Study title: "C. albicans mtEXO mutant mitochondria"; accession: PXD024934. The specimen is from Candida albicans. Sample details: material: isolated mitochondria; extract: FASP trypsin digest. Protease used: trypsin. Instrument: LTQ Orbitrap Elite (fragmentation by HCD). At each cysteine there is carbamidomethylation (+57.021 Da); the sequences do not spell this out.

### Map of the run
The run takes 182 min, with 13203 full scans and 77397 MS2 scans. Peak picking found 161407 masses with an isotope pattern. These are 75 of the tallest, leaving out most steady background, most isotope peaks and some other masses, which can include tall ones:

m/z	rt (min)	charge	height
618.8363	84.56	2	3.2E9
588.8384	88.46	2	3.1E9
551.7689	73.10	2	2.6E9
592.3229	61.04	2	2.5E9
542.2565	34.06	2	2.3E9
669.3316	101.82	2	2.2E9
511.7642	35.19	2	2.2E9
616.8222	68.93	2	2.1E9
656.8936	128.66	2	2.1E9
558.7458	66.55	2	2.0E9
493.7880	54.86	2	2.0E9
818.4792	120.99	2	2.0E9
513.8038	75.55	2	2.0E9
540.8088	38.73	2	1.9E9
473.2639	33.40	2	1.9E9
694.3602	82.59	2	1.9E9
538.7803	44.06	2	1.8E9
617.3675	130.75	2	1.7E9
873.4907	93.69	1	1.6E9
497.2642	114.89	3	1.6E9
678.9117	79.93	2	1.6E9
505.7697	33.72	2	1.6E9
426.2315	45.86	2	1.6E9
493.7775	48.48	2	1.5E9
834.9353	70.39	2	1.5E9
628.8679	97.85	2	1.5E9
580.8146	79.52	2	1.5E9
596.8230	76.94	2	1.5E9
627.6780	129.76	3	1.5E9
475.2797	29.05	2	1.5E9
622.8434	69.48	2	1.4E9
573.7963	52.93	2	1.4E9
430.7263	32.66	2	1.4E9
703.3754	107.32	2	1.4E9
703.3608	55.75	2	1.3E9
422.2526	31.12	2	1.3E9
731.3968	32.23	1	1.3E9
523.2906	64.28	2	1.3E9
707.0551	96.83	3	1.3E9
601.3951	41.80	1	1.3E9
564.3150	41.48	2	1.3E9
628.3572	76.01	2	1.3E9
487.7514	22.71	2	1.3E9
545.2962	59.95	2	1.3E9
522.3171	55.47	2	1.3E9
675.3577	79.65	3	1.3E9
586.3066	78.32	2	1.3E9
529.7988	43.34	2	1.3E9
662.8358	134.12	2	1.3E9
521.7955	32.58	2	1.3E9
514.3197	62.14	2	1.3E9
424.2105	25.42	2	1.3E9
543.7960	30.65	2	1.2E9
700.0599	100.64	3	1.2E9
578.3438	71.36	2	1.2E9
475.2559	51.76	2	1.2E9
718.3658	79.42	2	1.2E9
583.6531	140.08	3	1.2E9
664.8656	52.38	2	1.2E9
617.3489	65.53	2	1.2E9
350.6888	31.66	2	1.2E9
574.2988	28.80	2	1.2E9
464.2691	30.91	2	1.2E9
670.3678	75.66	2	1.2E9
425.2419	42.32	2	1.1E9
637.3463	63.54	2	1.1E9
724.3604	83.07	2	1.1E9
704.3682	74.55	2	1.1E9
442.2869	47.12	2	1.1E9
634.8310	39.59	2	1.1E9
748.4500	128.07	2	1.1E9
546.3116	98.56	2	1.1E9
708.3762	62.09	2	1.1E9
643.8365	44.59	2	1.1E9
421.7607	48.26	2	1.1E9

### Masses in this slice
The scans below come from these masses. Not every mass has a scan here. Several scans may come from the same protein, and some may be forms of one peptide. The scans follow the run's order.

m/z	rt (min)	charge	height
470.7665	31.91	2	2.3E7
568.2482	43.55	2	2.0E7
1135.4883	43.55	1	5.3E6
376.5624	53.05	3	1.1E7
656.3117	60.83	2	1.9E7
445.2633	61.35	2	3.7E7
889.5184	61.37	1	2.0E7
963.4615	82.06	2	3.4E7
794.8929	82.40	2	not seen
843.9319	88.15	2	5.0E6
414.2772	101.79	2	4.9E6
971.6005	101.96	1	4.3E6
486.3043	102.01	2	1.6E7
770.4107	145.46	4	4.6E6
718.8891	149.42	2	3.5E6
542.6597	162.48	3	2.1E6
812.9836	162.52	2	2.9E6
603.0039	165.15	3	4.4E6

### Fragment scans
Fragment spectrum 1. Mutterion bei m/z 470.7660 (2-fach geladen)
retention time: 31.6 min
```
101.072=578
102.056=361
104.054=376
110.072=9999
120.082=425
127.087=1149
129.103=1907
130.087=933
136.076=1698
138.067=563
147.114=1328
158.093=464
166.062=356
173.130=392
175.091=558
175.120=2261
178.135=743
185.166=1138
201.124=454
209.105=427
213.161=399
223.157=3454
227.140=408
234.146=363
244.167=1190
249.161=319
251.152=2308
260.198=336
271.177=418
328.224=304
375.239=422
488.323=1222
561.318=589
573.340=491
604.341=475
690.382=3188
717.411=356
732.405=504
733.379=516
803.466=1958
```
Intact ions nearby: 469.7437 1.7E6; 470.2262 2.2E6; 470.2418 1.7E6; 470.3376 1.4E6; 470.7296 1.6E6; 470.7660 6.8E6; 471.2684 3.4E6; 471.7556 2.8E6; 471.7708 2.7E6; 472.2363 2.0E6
Interpreted peaks:
| m/z | ion |
|---|---|
| 175.120 | y1 +R |
| 488.323 | y4 +TVL |
| 690.382 | y6 +SD |
| 803.466 | y7 +L |
| 251.152 | b2 +HL |
| 158.093 | y1-17 |
| 271.177 | y2-17 |
| 223.157 | a2 |
| 173.130 | internal LS-28 |
| 185.166 | internal VL-28 |
| 201.124 | internal LS |
| 213.161 | internal VL |
| 110.072 | H immonium |
Top hit: HLSDTVLR, high
From: Solute carrier family 66 member 3 (CAALFM_C203290WA, A0A1D8PGX4)

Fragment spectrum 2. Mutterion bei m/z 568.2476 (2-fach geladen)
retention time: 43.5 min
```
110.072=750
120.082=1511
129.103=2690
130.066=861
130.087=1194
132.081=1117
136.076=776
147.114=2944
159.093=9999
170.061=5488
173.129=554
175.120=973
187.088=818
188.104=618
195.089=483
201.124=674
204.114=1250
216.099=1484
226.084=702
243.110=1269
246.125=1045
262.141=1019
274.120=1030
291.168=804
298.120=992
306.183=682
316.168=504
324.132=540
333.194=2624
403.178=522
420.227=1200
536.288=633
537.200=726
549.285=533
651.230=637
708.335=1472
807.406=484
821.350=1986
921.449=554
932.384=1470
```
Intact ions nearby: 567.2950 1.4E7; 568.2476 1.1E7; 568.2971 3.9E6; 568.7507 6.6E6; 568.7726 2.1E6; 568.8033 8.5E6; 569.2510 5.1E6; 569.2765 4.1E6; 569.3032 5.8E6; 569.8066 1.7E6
Interpreted peaks:
| m/z | ion |
|---|---|
| 147.114 | y1 +K |
| 262.141 | y2 +D |
| 537.200 | y4 +CD |
| 821.350 | y7 +GLN |
| 129.103 | y1-18 |
| 130.087 | y1-17 |
| 932.384 | y8-17 |
| 298.120 | b2-17 |
| 159.093 | W immonium |
Top hit: WQGLNCDDK, high
From: Solute carrier family 66 member 3 (CAALFM_C203290WA, A0A1D8PGX4)

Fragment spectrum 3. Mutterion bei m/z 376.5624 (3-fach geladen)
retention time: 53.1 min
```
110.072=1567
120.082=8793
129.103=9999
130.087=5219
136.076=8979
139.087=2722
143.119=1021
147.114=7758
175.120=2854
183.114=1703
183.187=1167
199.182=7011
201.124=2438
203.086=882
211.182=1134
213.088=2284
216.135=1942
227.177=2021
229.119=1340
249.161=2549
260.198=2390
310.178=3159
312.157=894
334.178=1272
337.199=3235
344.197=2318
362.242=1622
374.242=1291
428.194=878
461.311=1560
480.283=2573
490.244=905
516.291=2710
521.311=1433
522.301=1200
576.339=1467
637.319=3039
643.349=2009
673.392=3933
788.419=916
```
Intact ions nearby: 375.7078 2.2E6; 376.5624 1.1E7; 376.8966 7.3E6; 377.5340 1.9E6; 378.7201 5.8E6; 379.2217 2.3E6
Interpreted peaks:
| m/z | ion |
|---|---|
| 147.114 | y1 +K |
| 362.242 | y3 +SK |
| 461.311 | y4 +V |
| 576.339 | y5 +D |
| 673.392 | y6 +P |
| 337.199 | y6^2 |
| 788.419 | y7 +D |
| 227.177 | b2 +LL |
| 129.103 | y1-18 |
| 130.087 | y1-17 |
| 199.182 | a2 |
| 312.157 | internal PDV |
Top hit: LLLDPDVSKK, high
From: Solute carrier family 66 member 3 (CAALFM_C203290WA, A0A1D8PGX4)

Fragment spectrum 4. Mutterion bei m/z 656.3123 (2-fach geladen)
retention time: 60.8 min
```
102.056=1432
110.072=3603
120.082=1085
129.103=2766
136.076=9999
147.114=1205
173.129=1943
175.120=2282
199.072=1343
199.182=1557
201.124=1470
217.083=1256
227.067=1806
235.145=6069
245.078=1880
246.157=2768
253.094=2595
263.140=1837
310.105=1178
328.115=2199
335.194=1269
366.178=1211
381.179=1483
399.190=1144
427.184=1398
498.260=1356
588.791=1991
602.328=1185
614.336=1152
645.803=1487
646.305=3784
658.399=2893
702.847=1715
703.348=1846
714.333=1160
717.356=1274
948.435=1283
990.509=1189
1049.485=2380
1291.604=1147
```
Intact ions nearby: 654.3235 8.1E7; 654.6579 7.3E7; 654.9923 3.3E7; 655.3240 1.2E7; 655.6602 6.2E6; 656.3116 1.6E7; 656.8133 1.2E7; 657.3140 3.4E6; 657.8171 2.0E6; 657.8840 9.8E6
Interpreted peaks:
| m/z | ion |
|---|---|
| 147.114 | y1 +K |
| 335.194 | y3 +ST |
| 498.260 | y4 +Y |
| 714.333 | y6 +TD |
| 948.435 | y8 +SF |
| 1049.485 | y9 +T |
| 263.140 | b2 +VY |
| 129.103 | y1-18 |
| 235.145 | a2 |
| 120.082 | F immonium |
| 136.076 | Y immonium |
Top hit: VYTSFTDYSTK, high
From: Solute carrier family 66 member 3 (CAALFM_C203290WA, A0A1D8PGX4)

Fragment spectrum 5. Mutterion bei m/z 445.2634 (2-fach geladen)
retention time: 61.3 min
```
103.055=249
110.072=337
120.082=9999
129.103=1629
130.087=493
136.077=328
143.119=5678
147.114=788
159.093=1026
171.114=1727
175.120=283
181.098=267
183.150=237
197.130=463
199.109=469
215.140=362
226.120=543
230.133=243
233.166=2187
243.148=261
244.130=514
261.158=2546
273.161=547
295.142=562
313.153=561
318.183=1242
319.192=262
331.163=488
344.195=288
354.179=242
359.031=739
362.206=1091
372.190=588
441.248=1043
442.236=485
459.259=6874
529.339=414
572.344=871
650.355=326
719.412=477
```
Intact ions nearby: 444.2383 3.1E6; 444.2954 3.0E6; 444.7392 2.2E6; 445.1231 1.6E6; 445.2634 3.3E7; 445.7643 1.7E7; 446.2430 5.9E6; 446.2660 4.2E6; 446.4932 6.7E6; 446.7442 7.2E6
Interpreted peaks:
| m/z | ion |
|---|---|
| 147.114 | y1 +K |
| 261.158 | y2 +N |
| 362.206 | y3 +T |
| 459.259 | y4 +P |
| 230.133 | y4^2 |
| 572.344 | y5 +I |
| 719.412 | y6 +F |
| 171.114 | b2 +GL |
| 318.183 | b3 +F |
| 129.103 | y1-18 |
| 130.087 | y1-17 |
| 243.148 | y2-18 |
| 244.130 | y2-17 |
| 344.195 | y3-18 |
| 441.248 | y4-18 |
| 442.236 | y4-17 |
| 143.119 | a2 |
| 181.098 | internal PT-18 |
| 199.109 | internal PT |
| 295.142 | internal PTN-18 |
| 313.153 | internal PTN |
| 120.082 | F immonium |
Top hit: GLFIPTNK, high
From: diacylglycerol cholinephosphotransferase (EPT1, Q59M00)

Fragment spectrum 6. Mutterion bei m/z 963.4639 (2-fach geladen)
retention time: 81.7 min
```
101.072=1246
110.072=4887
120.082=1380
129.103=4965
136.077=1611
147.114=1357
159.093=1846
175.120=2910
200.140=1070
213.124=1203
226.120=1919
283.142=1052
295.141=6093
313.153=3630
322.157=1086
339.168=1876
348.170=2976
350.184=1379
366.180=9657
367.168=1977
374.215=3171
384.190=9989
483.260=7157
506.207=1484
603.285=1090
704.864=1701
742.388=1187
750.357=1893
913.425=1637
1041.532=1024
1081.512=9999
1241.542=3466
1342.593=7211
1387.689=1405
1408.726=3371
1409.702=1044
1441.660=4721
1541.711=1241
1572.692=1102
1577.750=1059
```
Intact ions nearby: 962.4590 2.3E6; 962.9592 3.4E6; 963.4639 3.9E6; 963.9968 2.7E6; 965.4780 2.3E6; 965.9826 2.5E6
Interpreted peaks: no assignments
Top hit: unassigned

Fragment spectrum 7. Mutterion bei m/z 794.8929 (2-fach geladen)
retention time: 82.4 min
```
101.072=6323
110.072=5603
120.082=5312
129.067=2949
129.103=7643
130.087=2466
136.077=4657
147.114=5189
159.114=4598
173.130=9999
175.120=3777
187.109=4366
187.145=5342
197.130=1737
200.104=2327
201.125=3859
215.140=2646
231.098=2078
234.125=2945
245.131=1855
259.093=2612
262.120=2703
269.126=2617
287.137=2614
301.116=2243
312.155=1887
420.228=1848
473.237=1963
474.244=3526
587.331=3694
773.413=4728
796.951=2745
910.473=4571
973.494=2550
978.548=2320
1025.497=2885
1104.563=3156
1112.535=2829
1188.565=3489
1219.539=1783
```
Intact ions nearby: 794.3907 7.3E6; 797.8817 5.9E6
Interpreted peaks:
| m/z | ion |
|---|---|
| 175.120 | y1 +R |
| 474.244 | y5 |
| 587.331 | y6 +L |
| 773.413 | y7 +W |
| 910.473 | y8 +H |
| 1025.497 | y9 +D |
| 1188.565 | y10 +Y |
| 129.067 | b2 +GA |
| 200.104 | b3 +A |
| 287.137 | b4 +S |
| 269.126 | b4-18 |
| 101.072 | a2 |
| 110.072 | H immonium |
| 136.077 | Y immonium |
Top hit: GAASLYDHWLANGGR isolated at M+1, high
From: Zinc metalloprotease (VPS70, A0A1D8PQI1)

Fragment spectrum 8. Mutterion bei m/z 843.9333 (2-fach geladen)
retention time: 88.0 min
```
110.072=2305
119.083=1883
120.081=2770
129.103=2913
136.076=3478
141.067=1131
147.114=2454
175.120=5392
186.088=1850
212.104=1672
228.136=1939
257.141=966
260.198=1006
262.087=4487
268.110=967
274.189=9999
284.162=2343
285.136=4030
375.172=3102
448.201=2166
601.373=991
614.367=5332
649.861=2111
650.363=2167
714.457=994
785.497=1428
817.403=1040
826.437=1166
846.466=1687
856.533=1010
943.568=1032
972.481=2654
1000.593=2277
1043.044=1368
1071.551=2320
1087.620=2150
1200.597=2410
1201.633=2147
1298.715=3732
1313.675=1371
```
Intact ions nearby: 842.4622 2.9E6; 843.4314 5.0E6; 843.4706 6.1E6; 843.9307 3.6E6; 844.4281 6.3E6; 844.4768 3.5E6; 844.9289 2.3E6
Interpreted peaks:
| m/z | ion |
|---|---|
| 175.120 | y1 +R |
| 601.373 | y5 |
| 714.457 | y6 +L |
| 785.497 | y7 +A |
| 856.533 | y8 +A |
| 943.568 | y9 +S |
| 1000.593 | y10 +G |
| 1087.620 | y11 +S |
| 1298.715 | y13 +PN |
| 649.861 | y13^2 |
| 186.088 | b3 +GGA |
| 650.363 | y13^2 iso1 |
Top hit: GGASDPNSGSAALLEIAR isolated at M+1, high
From: Zinc metalloprotease (VPS70, A0A1D8PQI1)

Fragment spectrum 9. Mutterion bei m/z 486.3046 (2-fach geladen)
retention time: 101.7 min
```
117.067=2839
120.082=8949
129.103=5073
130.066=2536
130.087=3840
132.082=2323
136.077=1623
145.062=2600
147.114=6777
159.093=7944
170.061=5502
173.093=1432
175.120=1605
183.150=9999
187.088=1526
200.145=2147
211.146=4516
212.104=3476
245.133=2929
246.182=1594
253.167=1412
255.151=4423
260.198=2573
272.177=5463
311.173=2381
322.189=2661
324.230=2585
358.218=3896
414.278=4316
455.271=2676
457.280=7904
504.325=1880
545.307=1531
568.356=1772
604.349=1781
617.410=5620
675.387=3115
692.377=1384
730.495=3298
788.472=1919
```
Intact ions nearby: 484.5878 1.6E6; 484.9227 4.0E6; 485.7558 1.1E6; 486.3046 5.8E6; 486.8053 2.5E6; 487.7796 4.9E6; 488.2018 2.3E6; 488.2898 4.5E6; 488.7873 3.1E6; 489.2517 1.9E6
Interpreted peaks:
| m/z | ion |
|---|---|
| 147.114 | y1 +K |
| 260.198 | y2 +I |
| 504.325 | y4 +ML |
| 617.410 | y5 +I |
| 730.495 | y6 +I |
| 414.278 | y7^2 +P |
| 145.062 | b2 +GS |
| 129.103 | y1-18 |
| 130.087 | y1-17 |
| 117.067 | a2 |
| 324.230 | internal PII |
| 358.218 | internal IIM |
| 455.271 | internal PIIM |
| 568.356 | internal PIIML |
Top hit: GSPIIMLIK, high
From: Solute carrier family 66 member 3 (CAALFM_C203290WA, A0A1D8PGX4)

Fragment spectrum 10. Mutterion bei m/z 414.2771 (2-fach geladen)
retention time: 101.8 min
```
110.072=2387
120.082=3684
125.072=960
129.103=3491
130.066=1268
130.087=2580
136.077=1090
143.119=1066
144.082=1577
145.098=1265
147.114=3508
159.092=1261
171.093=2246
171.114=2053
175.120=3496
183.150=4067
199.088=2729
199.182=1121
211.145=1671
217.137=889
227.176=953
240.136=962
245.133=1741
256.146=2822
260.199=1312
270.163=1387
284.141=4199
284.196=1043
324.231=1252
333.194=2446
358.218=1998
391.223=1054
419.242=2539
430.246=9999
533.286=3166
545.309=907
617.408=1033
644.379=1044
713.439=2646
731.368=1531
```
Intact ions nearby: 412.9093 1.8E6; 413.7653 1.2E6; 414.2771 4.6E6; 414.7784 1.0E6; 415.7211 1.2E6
Against scan 9, this peptide measures about 144.05 Da lighter. Shared peaks include that scan's y1, y2 and y5.
Interpreted peaks:
| m/z | ion |
|---|---|
| 147.114 | y1 +K |
| 260.199 | y2 +I |
| 617.408 | y5 +IML |
| 211.145 | b2 +PI |
| 324.231 | b3 +I |
| 129.103 | y1-18 |
| 130.087 | y1-17 |
| 183.150 | a2 |
Top hit: PIIMLIK, fairly high
From: Solute carrier family 66 member 3 (CAALFM_C203290WA, A0A1D8PGX4)

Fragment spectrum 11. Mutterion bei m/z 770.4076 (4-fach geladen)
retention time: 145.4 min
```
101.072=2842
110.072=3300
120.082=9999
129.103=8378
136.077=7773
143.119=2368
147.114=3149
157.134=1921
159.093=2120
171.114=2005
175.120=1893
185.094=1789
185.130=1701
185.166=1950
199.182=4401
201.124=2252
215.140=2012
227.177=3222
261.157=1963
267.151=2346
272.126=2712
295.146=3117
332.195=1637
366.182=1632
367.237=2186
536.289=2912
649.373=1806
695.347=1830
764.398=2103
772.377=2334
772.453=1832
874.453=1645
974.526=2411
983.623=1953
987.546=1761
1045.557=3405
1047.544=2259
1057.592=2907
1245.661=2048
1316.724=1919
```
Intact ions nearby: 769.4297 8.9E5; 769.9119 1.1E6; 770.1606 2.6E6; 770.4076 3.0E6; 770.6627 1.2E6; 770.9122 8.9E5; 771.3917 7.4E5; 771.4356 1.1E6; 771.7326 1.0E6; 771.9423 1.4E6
Interpreted peaks:
| m/z | ion |
|---|---|
| 147.114 | y1 +K |
| 261.157 | y3 +GG |
| 332.195 | y4 +A |
| 536.289 | y6 +GF |
| 649.373 | y7 +L |
| 764.398 | y8 +D |
| 1047.544 | y11 +PSV |
| 129.103 | y1-18 |
| 366.182 | internal LDH |
| 110.072 | H immonium |
| 120.082 | F immonium |
| 136.077 | Y immonium |
Top hit: IKPLGSGSDYTVYLDHLGIPSVDLGFAGGK isolated at M+2, low
From: Zinc metalloprotease (VPS70, A0A1D8PQI1), if the peptide is right

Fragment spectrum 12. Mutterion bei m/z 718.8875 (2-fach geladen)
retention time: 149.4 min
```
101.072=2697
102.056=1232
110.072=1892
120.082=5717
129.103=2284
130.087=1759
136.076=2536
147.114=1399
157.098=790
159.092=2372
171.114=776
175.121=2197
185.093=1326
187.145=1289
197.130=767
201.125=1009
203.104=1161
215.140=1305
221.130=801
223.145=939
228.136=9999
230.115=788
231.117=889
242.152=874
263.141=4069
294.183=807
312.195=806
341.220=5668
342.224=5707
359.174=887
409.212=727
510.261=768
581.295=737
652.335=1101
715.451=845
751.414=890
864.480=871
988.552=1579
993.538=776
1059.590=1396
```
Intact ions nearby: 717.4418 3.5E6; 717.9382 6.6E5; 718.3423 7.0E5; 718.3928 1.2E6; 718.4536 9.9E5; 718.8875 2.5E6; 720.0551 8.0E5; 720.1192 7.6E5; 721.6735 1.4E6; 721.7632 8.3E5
Interpreted peaks:
| m/z | ion |
|---|---|
| 147.114 | y1 +K |
| 409.212 | y3 +FD |
| 510.261 | y4 +T |
| 581.295 | y5 +A |
| 652.335 | y6 +A |
| 751.414 | y7 +V |
| 864.480 | y8 +L |
| 993.538 | y9 +E |
| 203.104 | b2 +TT |
| 129.103 | y1-18 |
| 130.087 | y1-17 |
| 185.093 | b2-18 |
| 242.152 | internal VAA |
| 101.072 | Q immonium |
| 102.056 | E immonium |
| 120.082 | F immonium |
Top hit: TTLQELVAATFDK, high
From: Zinc metalloprotease (VPS70, A0A1D8PQI1)

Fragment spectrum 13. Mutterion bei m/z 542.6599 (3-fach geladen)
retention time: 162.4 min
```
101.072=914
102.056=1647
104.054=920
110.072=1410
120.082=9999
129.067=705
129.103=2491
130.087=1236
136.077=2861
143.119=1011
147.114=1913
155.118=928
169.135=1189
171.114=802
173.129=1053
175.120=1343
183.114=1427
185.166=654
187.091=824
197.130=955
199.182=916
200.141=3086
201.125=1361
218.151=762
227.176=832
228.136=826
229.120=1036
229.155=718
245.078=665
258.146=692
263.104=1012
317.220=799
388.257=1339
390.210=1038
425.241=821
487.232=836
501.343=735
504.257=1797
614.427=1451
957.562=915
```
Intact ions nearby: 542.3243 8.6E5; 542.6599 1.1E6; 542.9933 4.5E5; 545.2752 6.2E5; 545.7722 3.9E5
Interpreted peaks:
| m/z | ion |
|---|---|
| 147.114 | y1 +K |
| 218.151 | y2 +A |
| 317.220 | y3 +V |
| 388.257 | y4 +A |
| 501.343 | y5 +L |
| 614.427 | y6 +L |
| 957.562 | y9 +DEV |
| 201.125 | b2 +LS |
| 129.103 | y1-18 |
| 130.087 | y1-17 |
| 200.141 | y2-18 |
| 183.114 | b2-18 |
| 173.129 | a2 |
| 425.241 | internal PVLD |
| 102.056 | E immonium |
Top hit: LSASPVLDEVLLAVAK isolated at M+1, high
From: Zinc metalloprotease (VPS70, A0A1D8PQI1)

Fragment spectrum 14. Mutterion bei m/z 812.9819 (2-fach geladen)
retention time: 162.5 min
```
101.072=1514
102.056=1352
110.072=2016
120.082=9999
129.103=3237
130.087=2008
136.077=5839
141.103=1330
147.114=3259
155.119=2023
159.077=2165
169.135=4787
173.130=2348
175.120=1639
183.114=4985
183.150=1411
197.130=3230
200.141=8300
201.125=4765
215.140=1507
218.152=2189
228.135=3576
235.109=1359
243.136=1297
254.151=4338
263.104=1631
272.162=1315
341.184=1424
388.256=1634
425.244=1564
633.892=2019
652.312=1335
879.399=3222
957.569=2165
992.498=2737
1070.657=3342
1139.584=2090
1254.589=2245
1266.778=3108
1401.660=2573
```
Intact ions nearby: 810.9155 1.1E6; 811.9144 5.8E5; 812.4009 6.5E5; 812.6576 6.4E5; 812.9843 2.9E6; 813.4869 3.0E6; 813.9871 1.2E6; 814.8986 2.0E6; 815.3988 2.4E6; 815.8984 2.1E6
Interpreted peaks:
| m/z | ion |
|---|---|
| 147.114 | y1 +K |
| 218.152 | y2 +A |
| 388.256 | y4 +AV |
| 957.569 | y9 |
| 1070.657 | y10 +L |
| 1266.778 | y12 +PV |
| 633.892 | y12^2 |
| 201.125 | b2 +LS |
| 272.162 | b3 +A |
| 129.103 | y1-18 |
| 130.087 | y1-17 |
| 200.141 | y2-18 |
| 183.114 | b2-18 |
| 254.151 | b3-18 |
| 341.184 | b4-18 |
| 173.130 | a2 |
| 425.244 | internal PVLD |
| 102.056 | E immonium |
Top hit: LSASPVLDEVLLAVAK, high
From: Zinc metalloprotease (VPS70, A0A1D8PQI1)

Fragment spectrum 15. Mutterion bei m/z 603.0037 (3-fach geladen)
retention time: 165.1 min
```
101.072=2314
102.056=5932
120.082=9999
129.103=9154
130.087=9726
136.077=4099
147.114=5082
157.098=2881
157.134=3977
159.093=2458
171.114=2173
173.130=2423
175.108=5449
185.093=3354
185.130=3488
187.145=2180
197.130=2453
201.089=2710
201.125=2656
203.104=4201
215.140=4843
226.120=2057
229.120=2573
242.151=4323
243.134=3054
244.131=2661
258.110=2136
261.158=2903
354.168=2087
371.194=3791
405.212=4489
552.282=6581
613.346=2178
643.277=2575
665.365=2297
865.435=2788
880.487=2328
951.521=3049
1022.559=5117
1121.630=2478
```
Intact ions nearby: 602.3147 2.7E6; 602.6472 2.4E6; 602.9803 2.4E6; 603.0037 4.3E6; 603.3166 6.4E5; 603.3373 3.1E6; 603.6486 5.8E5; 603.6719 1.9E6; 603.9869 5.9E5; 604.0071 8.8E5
Relative to scan 12, the neutral mass is about 370.23 Da heavier. Recurring here: scan 12's b2 and y1. Moved by the same mass: that scan's y4 to 880.487 (y7 here), y5 to 951.521 (y8 here), y6 to 1022.559 (y9 here), y7 to 1121.630 (y10 here).
Interpreted peaks:
| m/z | ion |
|---|---|
| 147.114 | y1 +K |
| 880.487 | y7 |
| 951.521 | y8 +A |
| 1022.559 | y9 +A |
| 1121.630 | y10 +V |
| 203.104 | b2 +TT |
| 129.103 | y1-18 |
| 130.087 | y1-17 |
| 185.093 | b2-18 |
| 175.108 | a2 |
| 226.120 | internal AAT-18 |
| 242.151 | internal VAA |
| 244.131 | internal AAT |
| 371.194 | internal LQE |
| 101.072 | Q immonium |
| 102.056 | E immonium |
| 120.082 | F immonium |
Top hit: TTLQELVAATFDKLEK, fairly high
From: Zinc metalloprotease (VPS70, A0A1D8PQI1)

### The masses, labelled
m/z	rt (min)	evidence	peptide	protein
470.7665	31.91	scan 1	HLSDTVLR	Solute carrier family 66 member 3 (A0A1D8PGX4)
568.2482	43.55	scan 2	WQGLNCDDK	Solute carrier family 66 member 3 (A0A1D8PGX4)
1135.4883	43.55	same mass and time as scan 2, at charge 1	WQGLNCDDK	Solute carrier family 66 member 3 (A0A1D8PGX4)
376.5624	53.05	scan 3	LLLDPDVSKK	Solute carrier family 66 member 3 (A0A1D8PGX4)
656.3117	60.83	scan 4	VYTSFTDYSTK	Solute carrier family 66 member 3 (A0A1D8PGX4)
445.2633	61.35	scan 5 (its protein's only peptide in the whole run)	GLFIPTNK	EPT1 (rests on one peptide)
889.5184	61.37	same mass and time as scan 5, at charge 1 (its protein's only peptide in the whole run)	GLFIPTNK	EPT1 (rests on one peptide)
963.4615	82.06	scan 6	unlabelled	-
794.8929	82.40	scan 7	GAASLYDHWLANGGR isolated at M+1	VPS70
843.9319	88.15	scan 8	GGASDPNSGSAALLEIAR isolated at M+1	VPS70
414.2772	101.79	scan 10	PIIMLIK	Solute carrier family 66 member 3 (A0A1D8PGX4)
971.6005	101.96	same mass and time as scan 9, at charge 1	GSPIIMLIK	Solute carrier family 66 member 3 (A0A1D8PGX4)
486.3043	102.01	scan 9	GSPIIMLIK	Solute carrier family 66 member 3 (A0A1D8PGX4)
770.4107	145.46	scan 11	IKPLGSGSDYTVYLDHLGIPSVDLGFAGGK isolated at M+2 (uncertain)	VPS70, if the peptide is right
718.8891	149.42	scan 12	TTLQELVAATFDK	VPS70
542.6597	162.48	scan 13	LSASPVLDEVLLAVAK isolated at M+1	VPS70
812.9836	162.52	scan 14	LSASPVLDEVLLAVAK	VPS70
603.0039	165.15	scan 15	TTLQELVAATFDKLEK	VPS70

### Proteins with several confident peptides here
- Scans 1, 2, 3, 4, 9 and 10: 6 peptides of Solute carrier family 66 member 3 (CAALFM_C203290WA, A0A1D8PGX4). These scans cover residues 2-20, 137-145, 206-213 and 223-233 of its 282 residues.
- Scans 7, 8, 12, 13, 14 and 15: 5 peptides of Zinc metalloprotease (VPS70, A0A1D8PQI1). These scans cover residues 368-385, 448-463, 471-485 and 638-653 of its 767 residues. Scan 11 may belong here too.